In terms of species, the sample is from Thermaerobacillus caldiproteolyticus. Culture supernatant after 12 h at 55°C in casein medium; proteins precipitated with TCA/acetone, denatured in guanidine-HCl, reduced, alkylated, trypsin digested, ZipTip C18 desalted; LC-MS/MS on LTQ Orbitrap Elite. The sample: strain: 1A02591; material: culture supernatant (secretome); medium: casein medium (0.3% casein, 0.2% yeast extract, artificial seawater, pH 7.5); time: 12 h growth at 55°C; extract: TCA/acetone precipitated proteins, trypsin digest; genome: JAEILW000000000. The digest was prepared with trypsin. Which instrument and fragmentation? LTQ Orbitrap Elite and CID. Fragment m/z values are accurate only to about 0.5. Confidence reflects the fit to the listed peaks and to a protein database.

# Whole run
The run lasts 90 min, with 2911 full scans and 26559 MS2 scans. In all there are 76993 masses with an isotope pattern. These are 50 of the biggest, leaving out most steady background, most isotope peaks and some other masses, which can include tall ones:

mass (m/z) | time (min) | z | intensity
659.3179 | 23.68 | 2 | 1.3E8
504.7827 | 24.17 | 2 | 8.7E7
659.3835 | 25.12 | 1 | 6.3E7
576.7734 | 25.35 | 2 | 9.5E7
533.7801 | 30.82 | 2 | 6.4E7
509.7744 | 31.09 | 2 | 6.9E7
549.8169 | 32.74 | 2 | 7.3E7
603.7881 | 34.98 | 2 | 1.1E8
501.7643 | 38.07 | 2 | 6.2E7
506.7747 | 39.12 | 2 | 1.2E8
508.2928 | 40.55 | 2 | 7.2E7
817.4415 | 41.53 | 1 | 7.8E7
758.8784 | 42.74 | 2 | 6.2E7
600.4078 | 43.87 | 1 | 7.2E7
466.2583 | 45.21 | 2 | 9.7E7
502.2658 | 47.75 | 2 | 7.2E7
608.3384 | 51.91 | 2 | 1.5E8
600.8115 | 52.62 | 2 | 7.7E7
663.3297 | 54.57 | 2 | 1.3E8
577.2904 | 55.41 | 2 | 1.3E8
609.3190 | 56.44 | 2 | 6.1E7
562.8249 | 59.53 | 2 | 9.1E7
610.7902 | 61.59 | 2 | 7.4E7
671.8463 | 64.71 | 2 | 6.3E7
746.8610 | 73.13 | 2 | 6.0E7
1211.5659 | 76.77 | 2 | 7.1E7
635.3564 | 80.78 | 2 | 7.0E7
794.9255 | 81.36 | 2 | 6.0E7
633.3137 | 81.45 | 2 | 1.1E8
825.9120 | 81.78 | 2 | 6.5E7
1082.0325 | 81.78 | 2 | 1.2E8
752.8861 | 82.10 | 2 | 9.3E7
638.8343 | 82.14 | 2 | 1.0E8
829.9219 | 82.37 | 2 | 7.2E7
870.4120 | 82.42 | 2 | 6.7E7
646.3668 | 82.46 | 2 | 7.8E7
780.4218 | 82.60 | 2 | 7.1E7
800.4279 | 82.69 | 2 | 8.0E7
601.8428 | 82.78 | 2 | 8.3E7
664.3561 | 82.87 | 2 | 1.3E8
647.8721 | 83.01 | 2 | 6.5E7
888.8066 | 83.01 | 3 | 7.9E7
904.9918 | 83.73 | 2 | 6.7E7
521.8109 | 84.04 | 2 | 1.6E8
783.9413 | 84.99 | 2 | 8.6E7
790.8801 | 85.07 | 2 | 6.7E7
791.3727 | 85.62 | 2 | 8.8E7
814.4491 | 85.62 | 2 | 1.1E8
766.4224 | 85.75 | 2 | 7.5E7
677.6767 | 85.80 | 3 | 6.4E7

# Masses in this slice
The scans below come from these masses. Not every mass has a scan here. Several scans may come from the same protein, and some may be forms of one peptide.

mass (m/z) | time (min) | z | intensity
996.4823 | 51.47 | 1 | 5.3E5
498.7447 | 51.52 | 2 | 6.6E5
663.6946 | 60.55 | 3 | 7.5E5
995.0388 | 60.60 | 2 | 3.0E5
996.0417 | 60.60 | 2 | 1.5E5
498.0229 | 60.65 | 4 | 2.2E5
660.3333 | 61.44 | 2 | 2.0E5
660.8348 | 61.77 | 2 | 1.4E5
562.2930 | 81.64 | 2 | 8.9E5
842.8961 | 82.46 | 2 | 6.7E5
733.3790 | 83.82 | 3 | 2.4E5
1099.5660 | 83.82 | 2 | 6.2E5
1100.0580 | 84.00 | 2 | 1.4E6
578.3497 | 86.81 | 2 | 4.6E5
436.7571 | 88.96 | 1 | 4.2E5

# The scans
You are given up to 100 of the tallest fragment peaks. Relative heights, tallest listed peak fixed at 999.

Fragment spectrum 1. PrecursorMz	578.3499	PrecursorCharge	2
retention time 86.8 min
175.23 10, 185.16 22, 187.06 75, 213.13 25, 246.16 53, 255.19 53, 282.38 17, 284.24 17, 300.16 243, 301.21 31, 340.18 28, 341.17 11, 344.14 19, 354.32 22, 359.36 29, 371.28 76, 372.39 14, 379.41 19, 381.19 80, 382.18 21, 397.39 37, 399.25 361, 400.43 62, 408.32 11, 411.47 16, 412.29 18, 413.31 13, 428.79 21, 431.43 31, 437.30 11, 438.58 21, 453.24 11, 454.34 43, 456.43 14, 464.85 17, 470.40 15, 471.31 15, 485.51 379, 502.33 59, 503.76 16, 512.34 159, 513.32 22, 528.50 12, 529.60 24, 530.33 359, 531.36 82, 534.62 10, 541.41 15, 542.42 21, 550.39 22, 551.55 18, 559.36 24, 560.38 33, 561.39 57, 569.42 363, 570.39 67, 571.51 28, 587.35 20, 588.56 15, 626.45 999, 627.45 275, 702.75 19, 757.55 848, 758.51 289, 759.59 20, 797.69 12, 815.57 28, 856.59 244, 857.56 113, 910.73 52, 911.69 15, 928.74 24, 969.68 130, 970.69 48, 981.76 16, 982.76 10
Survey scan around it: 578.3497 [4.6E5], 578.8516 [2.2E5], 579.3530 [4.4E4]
What each peak is: [(246.16, "y2"), (359.36, "y3"), (626.45, "y6"), (757.55, "y7"), (856.59, "y8"), (428.79, "y8 2+"), (969.68, "y9"), (485.51, "y9 2+"), (187.06, "b2"), (300.16, "b3"), (399.25, "b4"), (530.33, "b5"), (910.73, "b9"), (454.34, "y4-H2O"), (381.19, "b4-H2O"), (512.34, "b5-H2O"), (371.28, "a4"), (502.33, "a5"), (559.36, "a6"), (382.18, "b4-H2O isotope"), (400.43, "b4 isotope"), (513.32, "b5-H2O isotope"), (531.36, "b5 isotope"), (627.45, "y6 isotope"), (758.51, "y7 isotope"), (857.56, "y8 isotope"), (911.69, "b9 isotope"), (970.69, "y9 isotope")]
Best hit: SVLVMGPLLAR (secure, 99%)
From: UDP-N-acetylglucosamine 1-carboxyvinyltransferase (murA, A0A7V9Z5M3, Thermaerobacillus caldiproteolyticus)

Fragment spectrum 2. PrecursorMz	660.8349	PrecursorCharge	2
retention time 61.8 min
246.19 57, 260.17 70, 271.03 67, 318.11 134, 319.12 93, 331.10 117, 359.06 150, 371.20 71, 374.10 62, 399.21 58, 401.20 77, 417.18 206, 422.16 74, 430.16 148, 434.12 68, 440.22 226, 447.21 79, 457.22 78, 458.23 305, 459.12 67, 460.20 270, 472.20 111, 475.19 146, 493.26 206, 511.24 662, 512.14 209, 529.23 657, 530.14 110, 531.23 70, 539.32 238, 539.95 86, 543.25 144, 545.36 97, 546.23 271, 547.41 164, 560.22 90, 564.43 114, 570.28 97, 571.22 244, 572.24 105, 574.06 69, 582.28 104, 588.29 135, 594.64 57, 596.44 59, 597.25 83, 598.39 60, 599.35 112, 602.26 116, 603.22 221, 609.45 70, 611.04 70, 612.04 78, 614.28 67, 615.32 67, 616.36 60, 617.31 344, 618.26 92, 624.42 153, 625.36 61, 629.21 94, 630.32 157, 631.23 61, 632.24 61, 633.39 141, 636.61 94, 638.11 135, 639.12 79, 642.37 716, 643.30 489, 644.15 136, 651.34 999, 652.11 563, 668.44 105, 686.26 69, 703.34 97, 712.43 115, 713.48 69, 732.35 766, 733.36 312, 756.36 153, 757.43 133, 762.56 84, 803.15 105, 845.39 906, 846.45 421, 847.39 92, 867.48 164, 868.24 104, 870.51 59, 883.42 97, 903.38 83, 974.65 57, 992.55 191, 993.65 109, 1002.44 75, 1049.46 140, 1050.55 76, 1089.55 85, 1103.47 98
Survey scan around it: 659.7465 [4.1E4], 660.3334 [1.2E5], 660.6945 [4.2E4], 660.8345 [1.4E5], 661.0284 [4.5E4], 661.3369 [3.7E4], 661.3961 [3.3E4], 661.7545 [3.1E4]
What each peak is: [(318.11, "y3"), (417.18, "y4"), (546.23, "y5"), (617.31, "y6"), (732.35, "y7"), (845.39, "y8"), (992.55, "y9"), (1049.46, "y10"), (582.28, "y11 2+"), (271.03, "b3"), (475.19, "b5"), (588.29, "b6"), (703.34, "b7"), (903.38, "b9"), (1002.44, "b10"), (399.21, "y4-H2O"), (529.23, "y5-NH3"), (457.22, "b5-H2O"), (458.23, "b5-NH3"), (570.28, "b6-H2O"), (571.22, "b6-NH3"), (686.26, "b7-NH3"), (756.36, "b8-H2O"), (447.21, "a5"), (651.34, "prec-H2O 2+"), (459.12, "b5-NH3 isotope"), (530.14, "y5-NH3 isotope"), (572.24, "b6-NH3 isotope"), (618.26, "y6 isotope"), (733.36, "y7 isotope"), (846.45, "y8 isotope"), (993.65, "y9 isotope"), (1050.55, "y10 isotope")]
Best hit: VGNGFIDAEVNGK at M+1 (secure, 99%)
From: UDP-N-acetylglucosamine 1-carboxyvinyltransferase (murA, A0A7V9Z5M3, Thermaerobacillus caldiproteolyticus)

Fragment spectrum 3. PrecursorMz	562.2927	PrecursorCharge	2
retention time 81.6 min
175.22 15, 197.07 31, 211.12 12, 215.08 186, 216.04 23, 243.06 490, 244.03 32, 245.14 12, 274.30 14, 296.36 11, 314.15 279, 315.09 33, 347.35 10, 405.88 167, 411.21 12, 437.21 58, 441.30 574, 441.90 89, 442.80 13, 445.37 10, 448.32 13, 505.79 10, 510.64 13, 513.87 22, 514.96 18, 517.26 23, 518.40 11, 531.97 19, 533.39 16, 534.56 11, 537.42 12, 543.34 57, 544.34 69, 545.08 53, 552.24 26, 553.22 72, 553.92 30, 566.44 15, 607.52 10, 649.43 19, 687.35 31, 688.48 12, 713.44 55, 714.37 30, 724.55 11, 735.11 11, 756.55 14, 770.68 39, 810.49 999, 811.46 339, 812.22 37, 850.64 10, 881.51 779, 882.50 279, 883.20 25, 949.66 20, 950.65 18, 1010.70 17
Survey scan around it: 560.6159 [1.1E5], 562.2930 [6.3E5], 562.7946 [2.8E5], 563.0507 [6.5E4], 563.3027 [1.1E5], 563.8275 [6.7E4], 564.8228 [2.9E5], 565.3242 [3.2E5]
What each peak is: [(437.21, "y3"), (713.44, "y5"), (810.49, "y6"), (405.88, "y6 2+"), (881.51, "y7"), (441.30, "y7 2+"), (243.06, "b2"), (314.15, "b3"), (687.35, "b6"), (949.66, "b8"), (215.08, "a2"), (553.22, "prec-H2O 2+"), (688.48, "b6 isotope"), (714.37, "y5 isotope"), (811.46, "y6 isotope"), (882.50, "y7 isotope")]
Best hit: LEAPFEYVR (secure, 99%)
From: UDP-N-acetylglucosamine 1-carboxyvinyltransferase (murA, A0A7V9Z5M3, Thermaerobacillus caldiproteolyticus)

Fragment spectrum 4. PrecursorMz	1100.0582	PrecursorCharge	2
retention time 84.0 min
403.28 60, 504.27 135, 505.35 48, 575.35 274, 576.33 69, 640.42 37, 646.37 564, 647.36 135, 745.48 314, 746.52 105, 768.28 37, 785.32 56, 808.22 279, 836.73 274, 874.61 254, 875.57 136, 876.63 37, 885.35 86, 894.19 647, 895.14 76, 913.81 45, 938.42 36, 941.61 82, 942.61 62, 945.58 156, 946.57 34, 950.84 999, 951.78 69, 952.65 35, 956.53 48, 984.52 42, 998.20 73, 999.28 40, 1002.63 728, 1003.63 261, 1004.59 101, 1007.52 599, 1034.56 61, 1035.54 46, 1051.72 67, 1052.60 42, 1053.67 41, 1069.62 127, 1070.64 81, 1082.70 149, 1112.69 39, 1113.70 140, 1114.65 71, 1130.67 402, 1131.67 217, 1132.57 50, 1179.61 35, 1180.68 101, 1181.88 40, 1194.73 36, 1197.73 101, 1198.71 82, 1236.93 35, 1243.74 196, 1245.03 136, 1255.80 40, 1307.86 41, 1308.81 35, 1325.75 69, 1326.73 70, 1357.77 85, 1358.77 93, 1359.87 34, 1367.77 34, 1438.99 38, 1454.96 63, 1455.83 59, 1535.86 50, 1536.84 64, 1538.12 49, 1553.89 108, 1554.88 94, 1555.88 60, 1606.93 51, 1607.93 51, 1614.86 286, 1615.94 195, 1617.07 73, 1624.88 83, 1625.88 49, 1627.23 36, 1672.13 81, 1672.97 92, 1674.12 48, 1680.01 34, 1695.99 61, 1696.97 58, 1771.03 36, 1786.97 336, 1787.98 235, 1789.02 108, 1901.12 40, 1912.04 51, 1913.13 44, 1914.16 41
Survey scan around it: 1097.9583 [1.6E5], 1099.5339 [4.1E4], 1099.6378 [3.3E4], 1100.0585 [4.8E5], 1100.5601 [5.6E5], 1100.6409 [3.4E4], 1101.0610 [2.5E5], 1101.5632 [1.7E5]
What each peak is: [(403.28, "y3"), (504.27, "y4"), (575.35, "y5"), (646.37, "y6"), (745.48, "y7"), (874.61, "y8"), (945.58, "y9"), (1002.63, "y10"), (1130.67, "y11"), (1243.74, "y12"), (1357.77, "y13"), (1614.86, "y15"), (808.22, "y15 2+"), (836.73, "y16 2+"), (1786.97, "y17"), (894.19, "y17 2+"), (950.84, "y18 2+"), (956.53, "b9"), (1069.62, "b10"), (1197.73, "b11"), (1325.75, "b13"), (1553.89, "b15"), (1624.88, "b16"), (1695.99, "b17"), (1912.04, "b19"), (984.52, "y10-H2O"), (1112.69, "y11-H2O"), (1113.70, "y11-NH3"), (941.61, "y18-H2O 2+"), (938.42, "b9-H2O"), (1051.72, "b10-H2O"), (1179.61, "b11-H2O"), (1180.68, "b11-NH3"), (1307.86, "b13-H2O"), (1535.86, "b15-H2O"), (1536.84, "b15-NH3"), (1606.93, "b16-H2O"), (505.35, "y4 isotope"), (576.33, "y5 isotope"), (647.36, "y6 isotope"), (746.52, "y7 isotope"), (875.57, "y8 isotope"), (946.57, "y9 isotope"), (1003.63, "y10 isotope"), (1070.64, "b10 isotope"), (1114.65, "y11-NH3 isotope"), (1131.67, "y11 isotope"), (1198.71, "b11 isotope"), (1326.73, "b13 isotope"), (1554.88, "b15 isotope"), (1615.94, "y15 isotope"), (1625.88, "b16 isotope"), (1696.97, "b17 isotope"), (1787.98, "y17 isotope"), (1913.13, "b19 isotope")]
Best hit: SVIIN[Deamidated]GPC[Carbamidomethyl]NLQGAEVAATDLR (favoured, 65%); or SVIINGPC[Carbamidomethyl]N[Deamidated]LQGAEVAATDLR (outside chance, 25%)
The peaks do not settle the modification site.
From: UDP-N-acetylglucosamine 1-carboxyvinyltransferase (murA, A0A7V9Z5M3, Thermaerobacillus caldiproteolyticus)

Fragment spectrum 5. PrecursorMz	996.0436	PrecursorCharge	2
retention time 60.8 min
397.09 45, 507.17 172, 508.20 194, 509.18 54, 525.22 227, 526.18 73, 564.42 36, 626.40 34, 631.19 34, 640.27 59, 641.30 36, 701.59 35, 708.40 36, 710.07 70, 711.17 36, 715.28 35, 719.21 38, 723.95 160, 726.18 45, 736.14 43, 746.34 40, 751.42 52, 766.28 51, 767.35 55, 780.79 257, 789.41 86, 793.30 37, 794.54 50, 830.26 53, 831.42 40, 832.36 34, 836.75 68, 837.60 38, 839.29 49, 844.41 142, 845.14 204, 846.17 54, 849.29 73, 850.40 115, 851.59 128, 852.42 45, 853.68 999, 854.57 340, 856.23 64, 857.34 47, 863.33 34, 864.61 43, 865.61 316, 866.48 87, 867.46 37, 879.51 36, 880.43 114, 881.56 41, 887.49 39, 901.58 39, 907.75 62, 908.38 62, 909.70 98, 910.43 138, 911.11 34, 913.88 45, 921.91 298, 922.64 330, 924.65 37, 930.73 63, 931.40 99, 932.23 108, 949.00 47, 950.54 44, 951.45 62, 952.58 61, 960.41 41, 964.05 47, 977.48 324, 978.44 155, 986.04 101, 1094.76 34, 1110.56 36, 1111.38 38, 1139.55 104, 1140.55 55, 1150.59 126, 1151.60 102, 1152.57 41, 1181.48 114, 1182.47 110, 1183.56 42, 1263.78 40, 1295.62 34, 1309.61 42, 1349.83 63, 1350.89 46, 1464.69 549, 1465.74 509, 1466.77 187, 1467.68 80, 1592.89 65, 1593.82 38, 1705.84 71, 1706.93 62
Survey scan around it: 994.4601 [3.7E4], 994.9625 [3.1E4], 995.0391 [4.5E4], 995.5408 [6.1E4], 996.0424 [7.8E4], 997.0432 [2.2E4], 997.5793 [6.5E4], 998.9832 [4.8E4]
What each peak is: [(397.09, "y3"), (525.22, "y4"), (640.27, "y5"), (850.40, "y7"), (1150.59, "y10"), (1263.78, "y11"), (1705.84, "y16"), (853.68, "y16 2+"), (910.43, "y17 2+"), (726.18, "b8"), (839.29, "b9"), (1139.55, "b12"), (1349.83, "b14"), (1464.69, "b15"), (1592.89, "b16"), (865.61, "b17 2+"), (921.91, "b18 2+"), (507.17, "y4-H2O"), (508.20, "y4-NH3"), (844.41, "y16-H2O 2+"), (708.40, "b8-H2O"), (986.04, "prec-H2O 2+"), (509.18, "y4-NH3 isotope"), (526.18, "y4 isotope"), (1140.55, "b12 isotope"), (1151.60, "y10 isotope"), (1350.89, "b14 isotope"), (1465.74, "b15 isotope"), (1593.82, "b16 isotope"), (1706.93, "y16 isotope")]
Best hit: VALPGGC[Carbamidomethyl]AIGSRPIDQHLK at M+2 (secure, 99%)
From: UDP-N-acetylglucosamine 1-carboxyvinyltransferase (murA, A0A7V9Z5M3, Thermaerobacillus caldiproteolyticus)

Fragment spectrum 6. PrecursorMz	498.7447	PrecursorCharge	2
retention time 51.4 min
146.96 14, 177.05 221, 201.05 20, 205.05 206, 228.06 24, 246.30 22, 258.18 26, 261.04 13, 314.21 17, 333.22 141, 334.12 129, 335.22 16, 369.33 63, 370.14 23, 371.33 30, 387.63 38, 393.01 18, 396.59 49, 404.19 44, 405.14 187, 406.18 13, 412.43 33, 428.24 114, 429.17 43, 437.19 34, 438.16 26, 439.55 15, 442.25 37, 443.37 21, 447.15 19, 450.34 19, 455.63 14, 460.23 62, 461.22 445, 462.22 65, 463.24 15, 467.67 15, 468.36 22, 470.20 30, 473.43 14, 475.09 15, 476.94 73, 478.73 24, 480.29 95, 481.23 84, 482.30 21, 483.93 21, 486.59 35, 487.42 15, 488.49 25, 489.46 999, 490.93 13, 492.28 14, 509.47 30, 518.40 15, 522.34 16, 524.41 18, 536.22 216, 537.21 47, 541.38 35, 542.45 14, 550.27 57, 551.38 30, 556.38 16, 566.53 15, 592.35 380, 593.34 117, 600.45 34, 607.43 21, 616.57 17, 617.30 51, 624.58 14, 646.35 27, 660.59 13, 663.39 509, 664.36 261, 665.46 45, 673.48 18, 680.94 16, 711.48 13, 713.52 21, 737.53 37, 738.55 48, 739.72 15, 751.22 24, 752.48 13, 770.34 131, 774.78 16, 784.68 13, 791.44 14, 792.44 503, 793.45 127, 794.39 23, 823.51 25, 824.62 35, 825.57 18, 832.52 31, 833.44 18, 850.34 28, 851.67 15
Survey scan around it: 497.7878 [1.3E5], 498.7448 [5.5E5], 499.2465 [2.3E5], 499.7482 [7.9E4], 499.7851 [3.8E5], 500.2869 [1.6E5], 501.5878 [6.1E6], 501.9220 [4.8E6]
What each peak is: [(246.30, "y2"), (333.22, "y3"), (404.19, "y4"), (461.22, "y5"), (592.35, "y6"), (663.39, "y7"), (792.44, "y8"), (205.05, "b2"), (334.12, "b3"), (405.14, "b4"), (536.22, "b5"), (751.22, "b8"), (850.34, "b9"), (177.05, "a2"), (489.46, "prec-H2O 2+"), (406.18, "b4 isotope"), (462.22, "y5 isotope"), (537.21, "b5 isotope"), (793.45, "y8 isotope")]
Best hit: GFEAMGASVK (secure, 99%)
From: UDP-N-acetylglucosamine 1-carboxyvinyltransferase (murA, A0A7V9Z5M3, Thermaerobacillus caldiproteolyticus)

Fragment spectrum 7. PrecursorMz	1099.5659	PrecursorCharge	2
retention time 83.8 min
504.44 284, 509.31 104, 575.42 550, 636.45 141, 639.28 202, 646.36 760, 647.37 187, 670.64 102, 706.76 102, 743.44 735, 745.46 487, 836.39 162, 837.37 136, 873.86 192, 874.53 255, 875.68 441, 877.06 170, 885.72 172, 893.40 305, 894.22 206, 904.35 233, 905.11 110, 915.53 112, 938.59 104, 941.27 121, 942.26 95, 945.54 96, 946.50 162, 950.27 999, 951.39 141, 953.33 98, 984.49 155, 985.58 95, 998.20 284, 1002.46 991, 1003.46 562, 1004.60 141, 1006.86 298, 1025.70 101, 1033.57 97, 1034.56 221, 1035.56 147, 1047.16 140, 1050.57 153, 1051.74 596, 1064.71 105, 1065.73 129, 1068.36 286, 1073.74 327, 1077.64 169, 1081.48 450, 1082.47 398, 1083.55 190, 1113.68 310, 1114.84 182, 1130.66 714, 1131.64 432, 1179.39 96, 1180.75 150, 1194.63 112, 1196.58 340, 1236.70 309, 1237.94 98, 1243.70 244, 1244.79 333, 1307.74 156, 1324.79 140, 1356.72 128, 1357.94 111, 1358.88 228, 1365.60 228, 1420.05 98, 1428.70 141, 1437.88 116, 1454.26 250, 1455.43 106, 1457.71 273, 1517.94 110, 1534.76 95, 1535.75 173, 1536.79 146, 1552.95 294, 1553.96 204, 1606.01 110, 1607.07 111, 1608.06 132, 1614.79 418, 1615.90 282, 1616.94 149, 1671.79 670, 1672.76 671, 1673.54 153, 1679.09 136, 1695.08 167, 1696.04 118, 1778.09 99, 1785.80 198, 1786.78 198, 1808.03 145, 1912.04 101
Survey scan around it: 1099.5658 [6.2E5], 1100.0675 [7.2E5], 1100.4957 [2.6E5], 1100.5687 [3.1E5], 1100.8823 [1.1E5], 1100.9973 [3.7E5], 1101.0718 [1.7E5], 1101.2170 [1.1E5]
What each peak is: [(575.42, "y5"), (646.36, "y6"), (745.46, "y7"), (874.53, "y8"), (945.54, "y9"), (1002.46, "y10"), (1130.66, "y11"), (1243.70, "y12"), (1614.79, "y15"), (1671.79, "y16"), (836.39, "y16 2+"), (1785.80, "y17"), (893.40, "y17 2+"), (950.27, "y18 2+"), (1196.58, "b11"), (1324.79, "b13"), (984.49, "y10-H2O"), (509.31, "b5-H2O"), (1050.57, "b10-H2O"), (1307.74, "b13-NH3"), (1534.76, "b15-H2O"), (1535.75, "b15-NH3"), (647.37, "y6 isotope"), (985.58, "y10-H2O isotope"), (1003.46, "y10 isotope"), (1131.64, "y11 isotope"), (1536.79, "b15-NH3 isotope"), (1615.90, "y15 isotope"), (1672.76, "y16 isotope"), (1786.78, "y17 isotope")]
Best hit: SVIINGPC[Carbamidomethyl]NLQGAEVAATDLR (secure, 99%)
From: UDP-N-acetylglucosamine 1-carboxyvinyltransferase (murA, A0A7V9Z5M3, Thermaerobacillus caldiproteolyticus)

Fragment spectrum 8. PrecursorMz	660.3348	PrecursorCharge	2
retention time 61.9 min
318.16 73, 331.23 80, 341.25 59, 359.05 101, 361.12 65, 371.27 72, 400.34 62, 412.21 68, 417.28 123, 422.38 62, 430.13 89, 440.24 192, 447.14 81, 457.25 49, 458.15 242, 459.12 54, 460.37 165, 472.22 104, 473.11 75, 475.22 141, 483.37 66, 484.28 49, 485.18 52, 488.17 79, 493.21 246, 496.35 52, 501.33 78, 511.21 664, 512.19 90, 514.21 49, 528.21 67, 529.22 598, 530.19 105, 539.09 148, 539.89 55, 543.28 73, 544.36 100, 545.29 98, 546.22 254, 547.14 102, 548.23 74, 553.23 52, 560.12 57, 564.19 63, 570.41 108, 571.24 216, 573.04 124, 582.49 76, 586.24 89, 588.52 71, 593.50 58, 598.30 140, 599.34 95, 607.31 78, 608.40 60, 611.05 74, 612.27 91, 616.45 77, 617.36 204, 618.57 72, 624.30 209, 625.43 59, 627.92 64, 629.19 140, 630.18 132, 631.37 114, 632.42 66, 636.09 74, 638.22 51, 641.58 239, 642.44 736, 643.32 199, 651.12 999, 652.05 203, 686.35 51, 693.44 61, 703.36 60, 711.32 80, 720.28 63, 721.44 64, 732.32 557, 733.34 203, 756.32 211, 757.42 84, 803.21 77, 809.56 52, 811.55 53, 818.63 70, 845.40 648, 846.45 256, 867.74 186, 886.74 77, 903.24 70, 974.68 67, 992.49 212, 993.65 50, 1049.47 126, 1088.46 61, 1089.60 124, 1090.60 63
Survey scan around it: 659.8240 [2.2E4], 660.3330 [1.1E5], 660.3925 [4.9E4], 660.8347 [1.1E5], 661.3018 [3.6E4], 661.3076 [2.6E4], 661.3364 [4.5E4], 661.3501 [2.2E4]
What each peak is: [(318.16, "y3"), (417.28, "y4"), (546.22, "y5"), (617.36, "y6"), (732.32, "y7"), (845.40, "y8"), (992.49, "y9"), (1049.47, "y10"), (475.22, "b5"), (703.36, "b7"), (528.21, "y5-H2O"), (529.22, "y5-NH3"), (457.25, "b5-H2O"), (458.15, "b5-NH3"), (571.24, "b6-NH3"), (686.35, "b7-NH3"), (756.32, "b8-H2O"), (447.14, "a5"), (651.12, "prec-H2O 2+"), (459.12, "b5-NH3 isotope"), (530.19, "y5-NH3 isotope"), (547.14, "y5 isotope"), (733.34, "y7 isotope"), (757.42, "b8-H2O isotope"), (846.45, "y8 isotope"), (993.65, "y9 isotope")]
Best hit: VGNGFIDAEVNGK (secure, 99%)
From: UDP-N-acetylglucosamine 1-carboxyvinyltransferase (murA, A0A7V9Z5M3, Thermaerobacillus caldiproteolyticus)

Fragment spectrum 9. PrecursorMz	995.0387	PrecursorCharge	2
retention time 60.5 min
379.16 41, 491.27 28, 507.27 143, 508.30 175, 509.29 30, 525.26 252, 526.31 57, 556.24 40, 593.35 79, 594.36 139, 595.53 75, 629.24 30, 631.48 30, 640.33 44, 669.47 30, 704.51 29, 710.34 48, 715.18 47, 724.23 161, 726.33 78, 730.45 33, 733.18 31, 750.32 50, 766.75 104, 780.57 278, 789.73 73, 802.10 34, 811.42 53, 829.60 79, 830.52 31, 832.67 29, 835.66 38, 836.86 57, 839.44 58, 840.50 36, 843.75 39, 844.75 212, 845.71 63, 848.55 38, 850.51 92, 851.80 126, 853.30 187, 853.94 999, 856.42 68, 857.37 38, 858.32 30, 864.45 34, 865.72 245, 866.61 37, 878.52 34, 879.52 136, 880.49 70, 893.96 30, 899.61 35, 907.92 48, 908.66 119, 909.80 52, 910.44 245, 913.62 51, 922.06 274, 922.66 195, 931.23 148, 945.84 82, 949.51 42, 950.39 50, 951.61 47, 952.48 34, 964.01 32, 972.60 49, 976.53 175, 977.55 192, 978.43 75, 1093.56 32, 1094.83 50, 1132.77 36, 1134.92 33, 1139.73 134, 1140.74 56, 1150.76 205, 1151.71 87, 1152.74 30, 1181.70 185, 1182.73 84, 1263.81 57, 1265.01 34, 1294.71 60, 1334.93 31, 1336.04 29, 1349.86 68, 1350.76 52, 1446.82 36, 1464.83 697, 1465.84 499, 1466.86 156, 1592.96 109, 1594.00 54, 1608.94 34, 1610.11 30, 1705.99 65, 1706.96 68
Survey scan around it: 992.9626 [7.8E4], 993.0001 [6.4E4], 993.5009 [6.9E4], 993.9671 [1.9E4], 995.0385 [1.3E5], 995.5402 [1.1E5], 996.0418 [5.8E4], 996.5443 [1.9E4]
What each peak is: [(525.26, "y4"), (640.33, "y5"), (850.51, "y7"), (1093.56, "y9"), (1150.76, "y10"), (1263.81, "y11"), (1334.93, "y12"), (1608.94, "y15"), (1705.99, "y16"), (853.94, "y16 2+"), (910.44, "y17 2+"), (945.84, "y18 2+"), (726.33, "b8"), (839.44, "b9"), (1139.73, "b12"), (1349.86, "b14"), (1464.83, "b15"), (1592.96, "b16"), (865.72, "b17 2+"), (922.06, "b18 2+"), (507.27, "y4-H2O"), (508.30, "y4-NH3"), (1132.77, "y10-H2O"), (844.75, "y16-H2O 2+"), (878.52, "b10-H2O"), (1446.82, "b15-H2O"), (509.29, "y4-NH3 isotope"), (526.31, "y4 isotope"), (840.50, "b9 isotope"), (1140.74, "b12 isotope"), (1151.71, "y10 isotope"), (1336.04, "y12 isotope"), (1350.76, "b14 isotope"), (1465.84, "b15 isotope"), (1594.00, "b16 isotope"), (1610.11, "y15 isotope"), (1706.96, "y16 isotope")]
Best hit: VALPGGC[Carbamidomethyl]AIGSRPIDQHLK (secure, 99%)
From: UDP-N-acetylglucosamine 1-carboxyvinyltransferase (murA, A0A7V9Z5M3, Thermaerobacillus caldiproteolyticus)

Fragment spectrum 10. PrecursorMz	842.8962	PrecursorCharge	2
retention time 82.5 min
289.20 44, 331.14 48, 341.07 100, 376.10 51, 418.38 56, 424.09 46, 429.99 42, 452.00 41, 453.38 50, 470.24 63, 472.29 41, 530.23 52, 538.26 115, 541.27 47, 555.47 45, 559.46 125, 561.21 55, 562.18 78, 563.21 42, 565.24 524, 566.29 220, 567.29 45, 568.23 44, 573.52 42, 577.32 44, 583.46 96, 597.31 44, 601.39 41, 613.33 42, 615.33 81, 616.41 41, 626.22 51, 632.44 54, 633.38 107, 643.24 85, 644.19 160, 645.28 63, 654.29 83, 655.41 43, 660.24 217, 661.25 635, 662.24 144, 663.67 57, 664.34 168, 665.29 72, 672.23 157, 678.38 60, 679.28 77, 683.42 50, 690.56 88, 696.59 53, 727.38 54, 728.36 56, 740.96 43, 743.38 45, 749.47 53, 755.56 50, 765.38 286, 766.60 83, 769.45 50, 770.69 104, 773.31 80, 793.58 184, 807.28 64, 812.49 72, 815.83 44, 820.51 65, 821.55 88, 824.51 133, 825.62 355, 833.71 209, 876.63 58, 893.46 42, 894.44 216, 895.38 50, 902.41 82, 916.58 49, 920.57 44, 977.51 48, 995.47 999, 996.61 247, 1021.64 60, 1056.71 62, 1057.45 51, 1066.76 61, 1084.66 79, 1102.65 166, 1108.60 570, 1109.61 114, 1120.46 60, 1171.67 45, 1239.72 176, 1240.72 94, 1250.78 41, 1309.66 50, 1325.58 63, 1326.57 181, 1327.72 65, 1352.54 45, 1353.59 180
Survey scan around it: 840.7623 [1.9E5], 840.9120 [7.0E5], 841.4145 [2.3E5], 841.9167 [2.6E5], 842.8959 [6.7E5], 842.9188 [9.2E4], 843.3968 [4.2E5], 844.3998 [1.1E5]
What each peak is: [(289.20, "y2"), (565.24, "y4"), (664.34, "y5"), (765.38, "y6"), (894.44, "y7"), (995.47, "y8"), (1108.60, "y9"), (1239.72, "y10"), (1326.57, "y11"), (577.32, "b6"), (1120.46, "b11"), (977.51, "y8-H2O"), (1309.66, "y11-NH3"), (341.07, "b4-H2O"), (672.23, "b7-H2O"), (773.31, "b8-H2O"), (902.41, "b9-H2O"), (331.14, "a4"), (833.71, "prec-H2O 2+"), (566.29, "y4 isotope"), (665.29, "y5 isotope"), (895.38, "y7 isotope"), (996.61, "y8 isotope"), (1109.61, "y9 isotope"), (1240.72, "y10 isotope"), (1327.72, "y11 isotope")]
Best hit: AEGTSMITETVFENR (secure, 99%)
From: UDP-N-acetylglucosamine 1-carboxyvinyltransferase (murA, A0A7V9Z5M3, Thermaerobacillus caldiproteolyticus)

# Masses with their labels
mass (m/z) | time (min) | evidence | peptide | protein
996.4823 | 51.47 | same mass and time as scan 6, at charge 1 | GFEAMGASVK | murA
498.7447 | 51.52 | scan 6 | GFEAMGASVK | murA
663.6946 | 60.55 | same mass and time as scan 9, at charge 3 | VALPGGC[Carbamidomethyl]AIGSRPIDQHLK | murA
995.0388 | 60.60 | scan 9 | VALPGGC[Carbamidomethyl]AIGSRPIDQHLK | murA
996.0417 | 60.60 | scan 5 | VALPGGC[Carbamidomethyl]AIGSRPIDQHLK at M+2 | murA
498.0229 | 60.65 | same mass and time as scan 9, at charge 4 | VALPGGC[Carbamidomethyl]AIGSRPIDQHLK | murA
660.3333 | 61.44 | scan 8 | VGNGFIDAEVNGK | murA
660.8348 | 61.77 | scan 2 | VGNGFIDAEVNGK at M+1 | murA
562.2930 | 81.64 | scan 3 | LEAPFEYVR | murA
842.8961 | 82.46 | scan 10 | AEGTSMITETVFENR | murA
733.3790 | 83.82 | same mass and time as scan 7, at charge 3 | SVIINGPC[Carbamidomethyl]NLQGAEVAATDLR | murA
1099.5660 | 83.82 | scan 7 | SVIINGPC[Carbamidomethyl]NLQGAEVAATDLR | murA
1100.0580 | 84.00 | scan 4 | SVIIN[Deamidated]GPC[Carbamidomethyl]NLQGAEVAATDLR (site uncertain) | murA
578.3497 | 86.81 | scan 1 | SVLVMGPLLAR | murA
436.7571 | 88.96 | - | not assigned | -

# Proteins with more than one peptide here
- Scans 1, 2, 3, 4, 5, 6, 7, 8, 9 and 10: 7 peptides of UDP-N-acetylglucosamine 1-carboxyvinyltransferase (murA, A0A7V9Z5M3, Thermaerobacillus caldiproteolyticus). These scans cover residues 82-90, 95-105, 111-152, 318-332 and 352-372 of its 435 residues.